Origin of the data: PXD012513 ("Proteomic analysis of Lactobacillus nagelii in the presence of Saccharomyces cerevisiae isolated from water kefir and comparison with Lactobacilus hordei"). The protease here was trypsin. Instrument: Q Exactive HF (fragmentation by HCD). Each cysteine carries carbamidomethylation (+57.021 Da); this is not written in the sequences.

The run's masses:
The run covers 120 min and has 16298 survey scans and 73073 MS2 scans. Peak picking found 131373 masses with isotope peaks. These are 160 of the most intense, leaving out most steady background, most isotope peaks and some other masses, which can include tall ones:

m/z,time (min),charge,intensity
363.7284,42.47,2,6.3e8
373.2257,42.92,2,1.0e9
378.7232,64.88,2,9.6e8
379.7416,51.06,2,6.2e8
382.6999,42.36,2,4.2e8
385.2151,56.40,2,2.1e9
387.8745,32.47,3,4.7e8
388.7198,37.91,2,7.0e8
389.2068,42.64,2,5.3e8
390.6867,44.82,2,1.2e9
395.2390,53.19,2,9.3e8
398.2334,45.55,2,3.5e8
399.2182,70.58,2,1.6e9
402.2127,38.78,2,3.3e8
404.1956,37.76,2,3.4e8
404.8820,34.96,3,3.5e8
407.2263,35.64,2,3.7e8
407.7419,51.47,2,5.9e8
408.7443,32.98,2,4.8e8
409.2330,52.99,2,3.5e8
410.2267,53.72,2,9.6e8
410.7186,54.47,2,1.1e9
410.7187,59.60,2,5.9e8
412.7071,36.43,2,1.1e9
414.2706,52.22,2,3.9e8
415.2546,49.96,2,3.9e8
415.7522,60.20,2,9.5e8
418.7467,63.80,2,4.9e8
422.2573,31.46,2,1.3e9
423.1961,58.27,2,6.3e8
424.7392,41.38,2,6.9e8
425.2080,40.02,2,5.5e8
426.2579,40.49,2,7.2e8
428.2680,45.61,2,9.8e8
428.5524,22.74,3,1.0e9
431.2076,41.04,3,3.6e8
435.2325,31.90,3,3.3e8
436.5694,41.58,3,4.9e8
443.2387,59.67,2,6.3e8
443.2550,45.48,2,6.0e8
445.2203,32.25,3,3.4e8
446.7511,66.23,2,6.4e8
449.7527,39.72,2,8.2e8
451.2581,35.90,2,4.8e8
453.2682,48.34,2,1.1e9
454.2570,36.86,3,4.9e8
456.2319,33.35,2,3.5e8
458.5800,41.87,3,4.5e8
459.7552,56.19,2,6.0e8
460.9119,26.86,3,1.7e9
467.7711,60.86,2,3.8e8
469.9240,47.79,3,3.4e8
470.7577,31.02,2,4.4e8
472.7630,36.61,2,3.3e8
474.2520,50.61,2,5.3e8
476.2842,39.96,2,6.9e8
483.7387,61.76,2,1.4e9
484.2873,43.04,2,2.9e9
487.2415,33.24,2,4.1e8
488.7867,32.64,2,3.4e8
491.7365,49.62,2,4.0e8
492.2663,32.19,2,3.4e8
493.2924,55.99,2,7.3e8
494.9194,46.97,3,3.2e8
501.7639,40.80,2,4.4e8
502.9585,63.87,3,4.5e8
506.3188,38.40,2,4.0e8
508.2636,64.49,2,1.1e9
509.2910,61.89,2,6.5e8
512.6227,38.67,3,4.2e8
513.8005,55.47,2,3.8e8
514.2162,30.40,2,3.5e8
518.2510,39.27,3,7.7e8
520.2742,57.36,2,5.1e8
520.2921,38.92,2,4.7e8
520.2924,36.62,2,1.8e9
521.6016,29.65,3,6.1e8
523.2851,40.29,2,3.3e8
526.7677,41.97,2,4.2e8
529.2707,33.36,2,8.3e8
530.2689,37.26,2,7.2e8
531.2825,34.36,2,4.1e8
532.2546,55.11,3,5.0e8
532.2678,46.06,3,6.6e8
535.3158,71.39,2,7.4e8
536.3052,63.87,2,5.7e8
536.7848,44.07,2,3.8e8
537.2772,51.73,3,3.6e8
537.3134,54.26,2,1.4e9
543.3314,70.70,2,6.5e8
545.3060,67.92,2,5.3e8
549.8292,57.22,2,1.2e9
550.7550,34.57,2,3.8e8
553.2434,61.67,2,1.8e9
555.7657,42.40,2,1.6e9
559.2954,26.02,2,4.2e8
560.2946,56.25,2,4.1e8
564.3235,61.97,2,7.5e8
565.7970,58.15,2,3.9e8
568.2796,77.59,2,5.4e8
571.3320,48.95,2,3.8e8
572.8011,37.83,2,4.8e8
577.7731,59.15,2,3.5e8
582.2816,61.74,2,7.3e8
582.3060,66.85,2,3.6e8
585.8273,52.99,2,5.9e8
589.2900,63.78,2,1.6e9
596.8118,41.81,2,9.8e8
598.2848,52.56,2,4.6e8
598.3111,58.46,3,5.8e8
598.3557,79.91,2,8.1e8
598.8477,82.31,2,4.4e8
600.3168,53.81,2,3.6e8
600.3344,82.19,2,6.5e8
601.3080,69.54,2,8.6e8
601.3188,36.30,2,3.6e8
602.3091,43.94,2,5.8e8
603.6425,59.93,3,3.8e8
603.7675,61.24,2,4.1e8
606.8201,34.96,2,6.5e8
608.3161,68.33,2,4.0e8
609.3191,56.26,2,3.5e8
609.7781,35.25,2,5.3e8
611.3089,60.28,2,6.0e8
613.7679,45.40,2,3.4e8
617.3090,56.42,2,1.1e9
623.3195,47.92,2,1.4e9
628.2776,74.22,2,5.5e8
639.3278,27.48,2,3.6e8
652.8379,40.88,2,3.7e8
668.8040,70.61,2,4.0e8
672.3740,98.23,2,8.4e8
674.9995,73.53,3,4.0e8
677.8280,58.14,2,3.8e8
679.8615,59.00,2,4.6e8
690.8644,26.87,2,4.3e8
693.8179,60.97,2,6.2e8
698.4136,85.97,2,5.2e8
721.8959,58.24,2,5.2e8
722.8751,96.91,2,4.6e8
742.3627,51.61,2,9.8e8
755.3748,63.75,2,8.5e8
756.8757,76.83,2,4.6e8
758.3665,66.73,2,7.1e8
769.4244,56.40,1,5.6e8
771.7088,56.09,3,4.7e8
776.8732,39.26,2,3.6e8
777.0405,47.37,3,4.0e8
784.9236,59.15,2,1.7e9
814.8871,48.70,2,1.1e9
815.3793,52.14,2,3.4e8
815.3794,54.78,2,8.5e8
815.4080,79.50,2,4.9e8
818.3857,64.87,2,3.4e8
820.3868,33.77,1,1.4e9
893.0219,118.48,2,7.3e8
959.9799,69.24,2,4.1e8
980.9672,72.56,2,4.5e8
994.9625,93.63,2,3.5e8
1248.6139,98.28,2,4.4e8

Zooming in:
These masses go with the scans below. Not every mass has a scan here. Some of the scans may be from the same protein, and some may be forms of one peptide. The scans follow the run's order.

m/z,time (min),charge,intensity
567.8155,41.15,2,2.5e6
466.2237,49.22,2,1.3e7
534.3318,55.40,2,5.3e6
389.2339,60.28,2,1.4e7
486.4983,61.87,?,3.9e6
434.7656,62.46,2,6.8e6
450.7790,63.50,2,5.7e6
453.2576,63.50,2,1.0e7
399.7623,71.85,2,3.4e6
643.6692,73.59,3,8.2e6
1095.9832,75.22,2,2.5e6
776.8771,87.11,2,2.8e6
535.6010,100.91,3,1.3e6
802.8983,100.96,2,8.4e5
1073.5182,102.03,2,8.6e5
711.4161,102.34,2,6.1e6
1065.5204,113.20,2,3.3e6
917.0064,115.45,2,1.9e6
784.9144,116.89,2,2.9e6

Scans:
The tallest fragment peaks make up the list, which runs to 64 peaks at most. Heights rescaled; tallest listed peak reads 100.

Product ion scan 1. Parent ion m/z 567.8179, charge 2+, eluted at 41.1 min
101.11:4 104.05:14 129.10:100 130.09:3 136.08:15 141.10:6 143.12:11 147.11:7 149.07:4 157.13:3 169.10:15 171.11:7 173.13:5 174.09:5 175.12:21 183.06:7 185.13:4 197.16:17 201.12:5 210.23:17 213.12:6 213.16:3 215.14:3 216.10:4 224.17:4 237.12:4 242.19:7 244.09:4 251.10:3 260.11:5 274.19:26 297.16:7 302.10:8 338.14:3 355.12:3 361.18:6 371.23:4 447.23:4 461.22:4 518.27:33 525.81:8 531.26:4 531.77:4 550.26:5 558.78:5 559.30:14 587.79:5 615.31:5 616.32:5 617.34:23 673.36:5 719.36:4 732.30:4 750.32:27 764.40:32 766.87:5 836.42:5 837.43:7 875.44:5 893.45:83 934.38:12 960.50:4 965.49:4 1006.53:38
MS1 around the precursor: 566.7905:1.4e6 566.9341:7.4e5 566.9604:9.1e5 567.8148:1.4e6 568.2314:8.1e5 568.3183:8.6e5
Top hit: KIEFVASGQR, near certain, 99%
Fragment matches: a1 = 101.11; y1 = 175.12; int(ASG) = 216.10; b2-H2O = 224.17; b2 = 242.19; b3 = 371.23; y4 = 447.23; y5 = 518.27; precursor-NH3²⁺ = 559.30; y6 = 617.34; y7 = 764.40; y8-H2O = 875.44; y8 = 893.45; y9 = 1006.53

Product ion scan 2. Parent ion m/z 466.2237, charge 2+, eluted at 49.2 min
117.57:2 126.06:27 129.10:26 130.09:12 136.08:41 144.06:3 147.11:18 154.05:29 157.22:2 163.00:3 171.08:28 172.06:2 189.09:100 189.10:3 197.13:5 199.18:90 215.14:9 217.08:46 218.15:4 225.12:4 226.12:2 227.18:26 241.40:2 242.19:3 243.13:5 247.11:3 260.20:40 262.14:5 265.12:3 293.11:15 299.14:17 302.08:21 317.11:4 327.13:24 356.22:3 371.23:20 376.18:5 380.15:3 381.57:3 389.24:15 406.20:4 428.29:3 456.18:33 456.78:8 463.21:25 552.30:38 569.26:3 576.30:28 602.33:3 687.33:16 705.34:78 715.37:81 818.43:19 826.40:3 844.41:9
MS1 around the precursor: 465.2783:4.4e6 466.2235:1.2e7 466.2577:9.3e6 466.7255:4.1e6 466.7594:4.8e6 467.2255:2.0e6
Top hit: SEYYELK, near certain, 99%
Fragment matches: y1-H2O = 129.10; y1-NH3 = 130.09; imm. Y = 136.08; y1 = 147.11; a2 = 189.09; int(EL-CO) = 215.14; b2 = 217.08; int(EL-H2O) = 225.12; y2-H2O = 242.19; int(EL) = 243.13; y2 = 260.20; int(EY-CO) = 265.12; int(EY) = 293.11; int(YY-CO) = 299.14; int(YY) = 327.13; y3-H2O = 371.23; b3 = 380.15; y3 = 389.24; int(YEL) = 406.20; int(EYY) = 456.18; y4 = 552.30; int(YYEL) = 569.26; y5 = 715.37; y6-H2O = 826.40; y6 = 844.41
Looks chimeric with: LLEISNDK, 2+, precursor 466.26. Ions: b2 = 227.18; y2 = 262.14; b3 = 356.22; y3 = 376.18; y4 = 463.21; y5 = 576.30; y6 = 705.34; y7 = 818.43

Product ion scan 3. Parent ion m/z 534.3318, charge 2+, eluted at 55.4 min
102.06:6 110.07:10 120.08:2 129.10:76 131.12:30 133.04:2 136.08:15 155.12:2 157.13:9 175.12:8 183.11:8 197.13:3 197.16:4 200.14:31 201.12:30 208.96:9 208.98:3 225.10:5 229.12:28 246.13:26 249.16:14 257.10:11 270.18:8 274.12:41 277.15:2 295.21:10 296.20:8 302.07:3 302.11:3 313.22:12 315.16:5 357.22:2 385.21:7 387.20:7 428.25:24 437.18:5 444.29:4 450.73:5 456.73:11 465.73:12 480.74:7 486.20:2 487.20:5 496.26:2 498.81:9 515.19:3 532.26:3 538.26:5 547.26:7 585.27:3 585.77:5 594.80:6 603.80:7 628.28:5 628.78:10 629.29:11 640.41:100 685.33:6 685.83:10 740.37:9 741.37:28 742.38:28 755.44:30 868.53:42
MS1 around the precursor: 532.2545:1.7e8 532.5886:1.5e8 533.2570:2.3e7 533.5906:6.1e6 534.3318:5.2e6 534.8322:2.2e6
Top hit: AKLDPVVLGR, near certain, 99%
Fragment matches: y1 = 175.12; b2-NH3 = 183.11; b2 = 200.14; int(VLG) = 270.18; b3-H2O = 295.21; b3-NH3 = 296.20; b3 = 313.22; b4 = 428.25; y4 = 444.29; y9²⁺ = 498.81; y6 = 640.41; y7 = 755.44; y8 = 868.53

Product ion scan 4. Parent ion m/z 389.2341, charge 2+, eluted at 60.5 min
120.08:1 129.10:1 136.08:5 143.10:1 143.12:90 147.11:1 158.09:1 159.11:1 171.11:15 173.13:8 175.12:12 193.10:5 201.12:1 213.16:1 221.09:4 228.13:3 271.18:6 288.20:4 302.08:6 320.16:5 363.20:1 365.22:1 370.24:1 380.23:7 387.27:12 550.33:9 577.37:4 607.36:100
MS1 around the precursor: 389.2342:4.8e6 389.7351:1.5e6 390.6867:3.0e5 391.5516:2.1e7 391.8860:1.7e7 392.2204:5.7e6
Top hit: GIGYVLR, near certain, 99%
Fragment matches: imm. Y = 136.08; a2 = 143.12; y1-NH3 = 158.09; b2 = 171.11; y1 = 175.12; int(GY-CO) = 193.10; int(VL) = 213.16; int(GY) = 221.09; b3 = 228.13; y2-NH3 = 271.18; y2 = 288.20; int(GYV) = 320.16; y3-NH3 = 370.24; precursor-H2O²⁺ = 380.23; y3 = 387.27; y4 = 550.33; y5 = 607.36

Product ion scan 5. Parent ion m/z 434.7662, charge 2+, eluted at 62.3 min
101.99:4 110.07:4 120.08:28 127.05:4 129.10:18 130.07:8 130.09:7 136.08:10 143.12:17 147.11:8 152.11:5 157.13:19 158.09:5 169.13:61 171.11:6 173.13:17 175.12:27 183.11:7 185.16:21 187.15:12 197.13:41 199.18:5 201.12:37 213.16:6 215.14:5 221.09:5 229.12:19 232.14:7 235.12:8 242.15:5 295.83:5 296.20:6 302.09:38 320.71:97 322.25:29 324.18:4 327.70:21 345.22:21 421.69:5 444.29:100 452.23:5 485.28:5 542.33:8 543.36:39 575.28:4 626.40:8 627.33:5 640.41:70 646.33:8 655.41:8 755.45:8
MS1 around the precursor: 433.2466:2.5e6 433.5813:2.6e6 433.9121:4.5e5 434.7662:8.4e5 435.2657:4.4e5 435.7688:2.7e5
Against scan 3, this peptide measures about 199.13 Da lighter. Recurring here: that scan's y1, y4 and y6. Shifted by that mass: that scan's b4 to 229.12 (b2 here).
Top hit: LDPVVLGR, near certain, 99%
Fragment matches: int(LG-CO) = 143.12; y1-NH3 = 158.09; int(PV-CO) = 169.13; int(LG) = 171.11; y1 = 175.12; int(VL-CO) = 185.16; int(PV) = 197.13; a2 = 201.12; int(VL) = 213.16; b2 = 229.12; y2 = 232.14; int(PVV) = 296.20; y6²⁺ = 320.71; y3 = 345.22; y4 = 444.29; y5 = 543.36; y6 = 640.41

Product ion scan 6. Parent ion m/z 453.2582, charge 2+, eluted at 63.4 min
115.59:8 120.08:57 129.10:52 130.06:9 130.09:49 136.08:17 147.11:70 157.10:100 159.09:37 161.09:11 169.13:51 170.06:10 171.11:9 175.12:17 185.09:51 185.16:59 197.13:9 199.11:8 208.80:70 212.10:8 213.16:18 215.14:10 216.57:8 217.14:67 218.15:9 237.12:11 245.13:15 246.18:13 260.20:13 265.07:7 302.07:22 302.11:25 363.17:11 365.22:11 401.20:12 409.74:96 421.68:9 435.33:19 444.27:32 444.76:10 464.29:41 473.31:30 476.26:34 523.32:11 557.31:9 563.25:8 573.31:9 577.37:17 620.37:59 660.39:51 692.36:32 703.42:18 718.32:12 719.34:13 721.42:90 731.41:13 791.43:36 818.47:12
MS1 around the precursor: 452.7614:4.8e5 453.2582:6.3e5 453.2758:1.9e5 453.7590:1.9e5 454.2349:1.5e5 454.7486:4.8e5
Top hit: SPTFNLVK, near certain, 99%
Fragment matches: imm. F = 120.08; y1-H2O = 129.10; y1-NH3 = 130.09; y1 = 147.11; a2 = 157.10; b2 = 185.09; y2 = 246.18; int(TFN) = 363.17; y7²⁺ = 409.74; y4 = 473.31; int(PTFNL) = 573.31; y5 = 620.37; y6 = 721.42; y7 = 818.47

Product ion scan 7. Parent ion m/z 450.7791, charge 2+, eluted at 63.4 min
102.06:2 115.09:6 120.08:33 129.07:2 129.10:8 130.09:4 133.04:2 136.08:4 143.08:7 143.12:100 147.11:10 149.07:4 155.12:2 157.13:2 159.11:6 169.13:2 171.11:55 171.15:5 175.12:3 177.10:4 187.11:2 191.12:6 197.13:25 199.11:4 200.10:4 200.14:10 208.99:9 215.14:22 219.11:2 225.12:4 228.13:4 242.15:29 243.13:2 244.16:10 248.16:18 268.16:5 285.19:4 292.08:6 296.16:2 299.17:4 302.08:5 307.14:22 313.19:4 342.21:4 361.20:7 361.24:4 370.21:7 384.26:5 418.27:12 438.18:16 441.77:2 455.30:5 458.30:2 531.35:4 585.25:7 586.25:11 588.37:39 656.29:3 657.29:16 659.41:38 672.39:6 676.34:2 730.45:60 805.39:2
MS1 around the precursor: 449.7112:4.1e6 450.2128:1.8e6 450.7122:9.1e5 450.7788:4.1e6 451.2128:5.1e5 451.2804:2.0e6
Top hit: GLAAGLGITK, near certain, 99%
Fragment matches: int(AA-CO) = 115.09; int(AG) = 129.07; y1-H2O = 129.10; y1-NH3 = 130.09; int(AA) = 143.08; a2 = 143.12; y1 = 147.11; b2 = 171.11; int(IT-H2O) = 197.13; int(AAG) = 200.10; int(IT) = 215.14; int(GLG) = 228.13; b3 = 242.15; y2 = 248.16; a4 = 285.19; int(AGLG) = 299.17; b4 = 313.19; a5 = 342.21; y3 = 361.24; b5 = 370.21; y4 = 418.27; precursor-H2O²⁺ = 441.77; y5 = 531.35; y6 = 588.37; y7 = 659.41; y8 = 730.45

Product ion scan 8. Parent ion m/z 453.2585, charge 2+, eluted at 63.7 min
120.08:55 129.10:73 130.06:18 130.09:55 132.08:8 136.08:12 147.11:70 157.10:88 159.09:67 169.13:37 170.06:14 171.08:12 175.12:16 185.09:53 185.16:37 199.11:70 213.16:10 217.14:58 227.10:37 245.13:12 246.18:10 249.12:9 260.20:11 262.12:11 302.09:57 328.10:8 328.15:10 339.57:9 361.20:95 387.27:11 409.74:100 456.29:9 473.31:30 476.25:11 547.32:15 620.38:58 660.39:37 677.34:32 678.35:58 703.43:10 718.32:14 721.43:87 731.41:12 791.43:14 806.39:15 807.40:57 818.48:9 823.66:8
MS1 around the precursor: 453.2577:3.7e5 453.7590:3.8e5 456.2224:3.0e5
Same precursor as scan 6 and at about the same time. Recurring here: that scan's b2, y1, y2, y4, y5, y6, y7 and y7²⁺.
Top hit: SPTFNLVK, near certain, 99%
Fragment matches: imm. F = 120.08; y1-H2O = 129.10; y1-NH3 = 130.09; y1 = 147.11; a2 = 157.10; b2 = 185.09; y2 = 246.18; y7²⁺ = 409.74; y4 = 473.31; int(TFNL) = 476.25; y5 = 620.38; y6 = 721.43; y7 = 818.48

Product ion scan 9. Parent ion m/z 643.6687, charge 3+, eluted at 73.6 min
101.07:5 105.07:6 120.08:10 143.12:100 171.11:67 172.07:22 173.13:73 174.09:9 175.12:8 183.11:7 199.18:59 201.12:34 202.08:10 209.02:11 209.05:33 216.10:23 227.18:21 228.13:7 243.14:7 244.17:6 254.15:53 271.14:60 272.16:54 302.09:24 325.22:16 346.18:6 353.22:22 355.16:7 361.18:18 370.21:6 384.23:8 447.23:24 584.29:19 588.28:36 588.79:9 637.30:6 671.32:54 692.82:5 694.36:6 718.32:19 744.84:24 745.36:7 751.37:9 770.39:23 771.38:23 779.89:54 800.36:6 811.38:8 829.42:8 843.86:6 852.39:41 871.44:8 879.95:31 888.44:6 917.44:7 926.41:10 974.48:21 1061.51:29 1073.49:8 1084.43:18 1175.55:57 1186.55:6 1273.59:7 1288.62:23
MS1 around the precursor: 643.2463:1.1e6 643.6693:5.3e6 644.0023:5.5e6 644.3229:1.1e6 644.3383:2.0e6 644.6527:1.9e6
Top hit: AVTVGNVINSGFVSHTGNR, near certain, 99%
Fragment matches: imm. F = 120.08; a2 = 143.12; b2 = 171.11; int(GN) = 172.07; int(VT-CO) = 173.13; int(NS-CO) = 174.09; y1 = 175.12; int(VT-H2O) = 183.11; int(VT) = 201.12; int(NS) = 202.08; int(IN) = 228.13; a3 = 244.17; b3-H2O = 254.15; int(VGN) = 271.14; b3 = 272.16; y3 = 346.18; b4-H2O = 353.22; int(VGNV) = 370.21; int(GNVI) = 384.23; y4 = 447.23; y5 = 584.29; y11²⁺ = 588.28; y6 = 671.32; y13²⁺ = 694.36; y14²⁺ = 751.37; y7 = 770.39; y15-NH3²⁺ = 771.38; y15²⁺ = 779.89; y16²⁺ = 829.42; y17-NH3²⁺ = 871.44; y17²⁺ = 879.95; y8 = 917.44; y9 = 974.48; y10 = 1061.51; y11 = 1175.55; y12 = 1288.62

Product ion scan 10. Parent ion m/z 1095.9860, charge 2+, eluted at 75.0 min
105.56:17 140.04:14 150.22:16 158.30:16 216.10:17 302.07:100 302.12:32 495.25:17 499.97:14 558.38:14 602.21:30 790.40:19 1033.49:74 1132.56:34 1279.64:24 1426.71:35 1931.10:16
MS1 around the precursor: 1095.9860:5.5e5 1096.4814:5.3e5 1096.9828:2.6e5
Top hit: NEDNEYFFVNESNSVQQK, very likely, 90%
Fragment matches: a2 = 216.10; b5 = 602.21; y7 = 790.40; y9 = 1033.49; y10 = 1132.56; y11 = 1279.64; y12 = 1426.71

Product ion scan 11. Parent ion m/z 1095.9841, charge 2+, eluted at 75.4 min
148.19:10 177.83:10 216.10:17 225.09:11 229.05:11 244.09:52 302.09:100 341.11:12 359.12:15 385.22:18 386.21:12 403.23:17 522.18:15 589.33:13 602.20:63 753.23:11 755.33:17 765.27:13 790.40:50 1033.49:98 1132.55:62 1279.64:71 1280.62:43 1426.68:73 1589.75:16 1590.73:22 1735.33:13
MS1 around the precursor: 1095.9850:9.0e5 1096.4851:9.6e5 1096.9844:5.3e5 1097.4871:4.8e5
The same precursor as scan 10 and at about the same time. The peaks in common include scan 10's b5, y7, y9, y10, y11 and y12.
Top hit: NEDNEYFFVNESNSVQQK, near certain, 99%
Fragment matches: a2 = 216.10; b2 = 244.09; b3-H2O = 341.11; b3 = 359.12; y3-H2O = 385.22; y3-NH3 = 386.21; y3 = 403.23; int(DNEY) = 522.18; y5 = 589.33; b5 = 602.20; b6 = 765.27; y7 = 790.40; y9 = 1033.49; y10 = 1132.55; y11 = 1279.64; y12 = 1426.68; y13 = 1589.75

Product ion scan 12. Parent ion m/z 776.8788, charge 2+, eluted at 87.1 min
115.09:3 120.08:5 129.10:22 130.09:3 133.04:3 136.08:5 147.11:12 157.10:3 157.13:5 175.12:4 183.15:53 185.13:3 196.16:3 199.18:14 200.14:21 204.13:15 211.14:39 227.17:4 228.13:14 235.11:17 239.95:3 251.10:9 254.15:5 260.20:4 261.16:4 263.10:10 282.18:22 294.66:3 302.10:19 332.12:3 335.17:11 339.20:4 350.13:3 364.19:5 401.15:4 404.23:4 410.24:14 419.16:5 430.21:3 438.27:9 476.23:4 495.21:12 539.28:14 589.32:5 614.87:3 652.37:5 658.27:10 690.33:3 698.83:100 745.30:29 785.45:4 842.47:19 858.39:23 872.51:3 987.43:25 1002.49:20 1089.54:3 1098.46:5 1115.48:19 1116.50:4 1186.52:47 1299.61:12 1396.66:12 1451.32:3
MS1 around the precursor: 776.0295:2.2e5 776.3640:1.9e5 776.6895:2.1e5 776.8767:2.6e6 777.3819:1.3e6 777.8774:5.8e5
Top hit: GVPLAQELSYCMGK, near certain, 99%
Fragment matches: a2 = 129.10; y1-NH3 = 130.09; imm. C(cam) = 133.04; imm. Y = 136.08; y1 = 147.11; b2 = 157.10; int(LA-CO) = 157.13; int(PL-CO) = 183.15; int(LA) = 185.13; y2 = 204.13; int(PL) = 211.14; int(SY) = 251.10; b3 = 254.15; int(PLA) = 282.18; y3 = 335.17; int(LSY) = 364.19; int(PLAQ) = 410.24; b5 = 438.27; y4 = 495.21; int(PLAQE) = 539.28; y5 = 658.27; y12²⁺ = 698.83; y6 = 745.30; y7 = 858.39; y8 = 987.43; y9-NH3 = 1098.46; y9 = 1115.48; y10 = 1186.52; y11 = 1299.61; y12 = 1396.66

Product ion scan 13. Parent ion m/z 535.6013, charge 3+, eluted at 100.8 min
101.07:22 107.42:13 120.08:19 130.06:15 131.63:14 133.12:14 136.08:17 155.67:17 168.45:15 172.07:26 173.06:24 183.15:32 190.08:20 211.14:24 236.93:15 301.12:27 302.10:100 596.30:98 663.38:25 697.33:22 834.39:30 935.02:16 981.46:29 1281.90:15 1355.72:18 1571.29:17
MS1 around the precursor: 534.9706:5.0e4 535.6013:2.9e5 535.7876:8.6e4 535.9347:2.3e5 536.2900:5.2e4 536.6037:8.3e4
Top hit: DGQLPLFHMDLYR, near certain, 99%
Fragment matches: imm. Q = 101.07; imm. F = 120.08; imm. Y = 136.08; b2 = 173.06; b3 = 301.12; y9²⁺ = 596.30; y5 = 697.33; y6 = 834.39; y7 = 981.46

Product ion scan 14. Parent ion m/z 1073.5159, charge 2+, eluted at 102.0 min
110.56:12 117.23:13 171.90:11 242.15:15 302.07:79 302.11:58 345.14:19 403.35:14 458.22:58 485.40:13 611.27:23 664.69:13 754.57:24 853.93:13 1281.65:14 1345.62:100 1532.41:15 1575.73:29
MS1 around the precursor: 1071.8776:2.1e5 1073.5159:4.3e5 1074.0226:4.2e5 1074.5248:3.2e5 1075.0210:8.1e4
Top hit: LSEQITEPFDYIVTM(ox)ESK, toss-up, 60%
Fragment matches: int(SEQ) = 345.14; b4 = 458.22; y5 = 611.27; y11 = 1345.62; y13 = 1575.73

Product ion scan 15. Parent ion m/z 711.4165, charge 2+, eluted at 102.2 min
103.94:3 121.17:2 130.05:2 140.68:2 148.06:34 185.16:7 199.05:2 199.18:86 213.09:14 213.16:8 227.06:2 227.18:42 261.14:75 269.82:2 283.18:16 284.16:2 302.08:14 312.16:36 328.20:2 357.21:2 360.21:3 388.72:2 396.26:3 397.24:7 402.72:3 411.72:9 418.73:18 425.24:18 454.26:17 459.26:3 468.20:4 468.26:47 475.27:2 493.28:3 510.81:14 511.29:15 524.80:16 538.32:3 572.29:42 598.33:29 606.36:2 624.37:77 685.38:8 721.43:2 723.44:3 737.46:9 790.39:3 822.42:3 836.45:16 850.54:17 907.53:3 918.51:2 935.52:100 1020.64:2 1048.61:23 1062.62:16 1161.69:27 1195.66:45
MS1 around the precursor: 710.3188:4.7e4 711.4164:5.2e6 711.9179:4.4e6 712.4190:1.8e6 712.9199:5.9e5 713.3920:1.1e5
Top hit: LLPGKLDIPDVIE, very likely, 90%; or LLPGKDLIPDVIE, long shot, 5%
The peaks leave doubt about the order of one residue pair.
Fragment matches for the first candidate: y1-H2O = 130.05; y1 = 148.06; int(VI-CO) = 185.16; a2 = 199.18; int(PD) = 213.09; int(VI) = 213.16; b2 = 227.18; y2 = 261.14; int(PGK) = 283.18; int(PDV) = 312.16; int(KLD) = 357.21; y3 = 360.21; int(LPGK) = 396.26; int(IPDV) = 425.24; int(PGKLD) = 511.29; y5 = 572.29; y11²⁺ = 598.33; int(PGKLDI) = 624.37; y6 = 685.38; b7 = 737.46; b8 = 850.54; b10 = 1062.62; b11 = 1161.69; y11 = 1195.66

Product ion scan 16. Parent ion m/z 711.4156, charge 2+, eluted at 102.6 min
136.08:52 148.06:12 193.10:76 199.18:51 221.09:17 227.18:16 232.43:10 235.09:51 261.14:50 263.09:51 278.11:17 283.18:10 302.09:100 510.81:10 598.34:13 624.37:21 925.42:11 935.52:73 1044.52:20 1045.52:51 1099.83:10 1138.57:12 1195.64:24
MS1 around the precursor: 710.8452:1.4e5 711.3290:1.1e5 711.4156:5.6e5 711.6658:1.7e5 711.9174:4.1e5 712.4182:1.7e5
The same precursor as scan 15 and at about the same time. Shared peaks include scan 15's b2, y1, y2, y11 and y11²⁺.
Top hit: LLPGKLDIPDVIE, very likely, 90%
Fragment matches: y1 = 148.06; a2 = 199.18; b2 = 227.18; y2 = 261.14; int(PGK) = 283.18; y11²⁺ = 598.34; int(PGKLDI) = 624.37; y11 = 1195.64

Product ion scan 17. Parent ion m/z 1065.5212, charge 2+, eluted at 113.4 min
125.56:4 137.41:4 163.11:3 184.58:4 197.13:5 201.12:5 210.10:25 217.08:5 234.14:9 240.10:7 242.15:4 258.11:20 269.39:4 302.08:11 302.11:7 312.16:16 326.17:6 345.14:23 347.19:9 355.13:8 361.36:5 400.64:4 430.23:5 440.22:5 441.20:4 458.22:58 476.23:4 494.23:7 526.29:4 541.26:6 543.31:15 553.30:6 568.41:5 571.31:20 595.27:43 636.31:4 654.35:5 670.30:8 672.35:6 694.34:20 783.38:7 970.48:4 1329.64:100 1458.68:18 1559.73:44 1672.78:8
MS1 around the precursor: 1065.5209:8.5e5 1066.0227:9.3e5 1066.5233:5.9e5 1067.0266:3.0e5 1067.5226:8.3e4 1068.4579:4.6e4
Top hit: LSEQITEPFDYIVTMESK, near certain, 99%
Fragment matches: b2 = 201.12; int(SE) = 217.08; y2 = 234.14; int(EQ-H2O) = 240.10; int(QI) = 242.15; int(EQ) = 258.11; b3-H2O = 312.16; int(SEQ) = 345.14; a4 = 430.23; b4-H2O = 440.22; b4-NH3 = 441.20; b4 = 458.22; y4 = 494.23; a5 = 543.31; b5-H2O = 553.30; b5 = 571.31; y5 = 595.27; b6-H2O = 654.35; b6 = 672.35; y6 = 694.34; b7-H2O = 783.38; y8 = 970.48; y11 = 1329.64; y12 = 1458.68; y13 = 1559.73

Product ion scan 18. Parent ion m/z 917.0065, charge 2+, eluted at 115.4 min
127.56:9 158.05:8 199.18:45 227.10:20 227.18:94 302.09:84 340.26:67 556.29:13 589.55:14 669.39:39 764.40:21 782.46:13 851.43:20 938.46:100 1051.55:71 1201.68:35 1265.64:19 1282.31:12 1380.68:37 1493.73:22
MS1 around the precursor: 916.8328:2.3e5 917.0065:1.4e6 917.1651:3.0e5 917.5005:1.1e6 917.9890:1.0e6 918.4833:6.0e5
Top hit: ILLLDDVISSGGSMITAK, very likely, 90%
Fragment matches: a2 = 199.18; b2 = 227.18; b3 = 340.26; y8 = 764.40; b7 = 782.46; y9 = 851.43; y10 = 938.46; y11 = 1051.55; y13 = 1265.64; y14 = 1380.68; y15 = 1493.73

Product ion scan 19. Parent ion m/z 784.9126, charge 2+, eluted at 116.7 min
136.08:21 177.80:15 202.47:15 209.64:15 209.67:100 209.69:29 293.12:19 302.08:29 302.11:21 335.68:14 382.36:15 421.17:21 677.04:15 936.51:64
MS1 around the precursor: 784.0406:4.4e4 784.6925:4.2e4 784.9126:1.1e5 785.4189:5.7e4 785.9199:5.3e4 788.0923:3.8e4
Top hit: YEQLVSEFAELIK, very likely, 90%
Fragment matches: imm. Y = 136.08; b2 = 293.12; b3 = 421.17; y8 = 936.51

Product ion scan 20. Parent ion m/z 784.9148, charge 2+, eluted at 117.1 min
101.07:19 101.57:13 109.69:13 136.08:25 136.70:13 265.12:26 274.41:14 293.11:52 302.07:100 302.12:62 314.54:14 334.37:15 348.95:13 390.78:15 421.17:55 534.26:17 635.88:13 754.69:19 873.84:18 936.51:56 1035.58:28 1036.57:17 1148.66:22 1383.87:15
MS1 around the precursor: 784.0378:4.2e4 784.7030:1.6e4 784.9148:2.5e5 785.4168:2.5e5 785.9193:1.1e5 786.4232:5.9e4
The same precursor as scan 19 and at about the same time. The peaks in common include scan 19's b2, b3 and y8.
Top hit: YEQLVSEFAELIK, very likely, 90%
Fragment matches: imm. Q = 101.07; imm. Y = 136.08; a2 = 265.12; b2 = 293.11; b3 = 421.17; b4 = 534.26; y8 = 936.51; y9 = 1035.58; y10 = 1148.66

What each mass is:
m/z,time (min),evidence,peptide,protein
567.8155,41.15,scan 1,KIEFVASGQR,tRNA threonylcarbamoyladenosine biosynthesis protein TsaE (A0A3Q8CLH8)
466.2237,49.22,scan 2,SEYYELK,Adenine phosphoribosyltransferase (A0A3S6QWQ5)
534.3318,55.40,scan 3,AKLDPVVLGR,Na+/H+ antiporter NhaC (A0A3Q8CKE6)
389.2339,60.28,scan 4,GIGYVLR,dextransucrase (A0A3S6QRM1)
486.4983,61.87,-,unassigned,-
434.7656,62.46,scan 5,LDPVVLGR,Na+/H+ antiporter NhaC (A0A3Q8CKE6)
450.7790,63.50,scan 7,GLAAGLGITK,tRNA threonylcarbamoyladenosine biosynthesis protein TsaE (A0A3Q8CLH8)
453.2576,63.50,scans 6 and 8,SPTFNLVK,tRNA threonylcarbamoyladenosine biosynthesis protein TsaE (A0A3Q8CLH8)
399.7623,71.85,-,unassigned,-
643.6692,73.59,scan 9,AVTVGNVINSGFVSHTGNR,Na+/H+ antiporter NhaC (A0A3Q8CKE6)
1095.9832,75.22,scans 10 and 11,NEDNEYFFVNESNSVQQK,dextransucrase (A0A3S6QRM1)
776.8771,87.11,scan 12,GVPLAQELSYCMGK,Adenine phosphoribosyltransferase (A0A3S6QWQ5)
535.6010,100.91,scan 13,DGQLPLFHMDLYR,tRNA threonylcarbamoyladenosine biosynthesis protein TsaE (A0A3Q8CLH8)
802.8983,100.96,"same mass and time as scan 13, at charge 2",DGQLPLFHMDLYR,tRNA threonylcarbamoyladenosine biosynthesis protein TsaE (A0A3Q8CLH8)
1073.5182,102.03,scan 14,LSEQITEPFDYIVTM(ox)ESK (uncertain),"Adenine phosphoribosyltransferase (A0A3S6QWQ5), if the peptide is right"
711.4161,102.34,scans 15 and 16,LLPGKLDIPDVIE,dextransucrase (A0A3S6QRM1)
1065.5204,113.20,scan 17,LSEQITEPFDYIVTMESK,Adenine phosphoribosyltransferase (A0A3S6QWQ5)
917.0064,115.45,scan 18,ILLLDDVISSGGSMITAK,Adenine phosphoribosyltransferase (A0A3S6QWQ5)
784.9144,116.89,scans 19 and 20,YEQLVSEFAELIK,tRNA threonylcarbamoyladenosine biosynthesis protein TsaE (A0A3Q8CLH8)

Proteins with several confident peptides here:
- Scans 1, 6, 7, 8, 13, 19 and 20: 5 peptides of tRNA threonylcarbamoyladenosine biosynthesis protein TsaE (BSQ49_03230, A0A3Q8CLH8, Liquorilactobacillus hordei). These scans cover residues 44-53, 57-64, 68-80 and 133-155 of its 155 residues.
- Scans 2, 12, 17 and 18: 4 peptides of Adenine phosphoribosyltransferase (BSQ49_10690, A0A3S6QWQ5, Liquorilactobacillus hordei). These scans cover residues 2-8, 46-77 and 125-142 of its 180 residues. Scan 14 may belong here too.
- Scans 3, 5 and 9: 3 peptides of Na+/H+ antiporter NhaC (BSQ49_06895, A0A3Q8CKE6, Liquorilactobacillus hordei). These scans cover residues 279-297 and 387-396 of its 467 residues.
- Scans 4, 10, 11, 15 and 16: 3 peptides of dextransucrase (BSQ49_11535, A0A3S6QRM1, Liquorilactobacillus hordei). These scans cover residues 1021-1058 of its 1058 residues.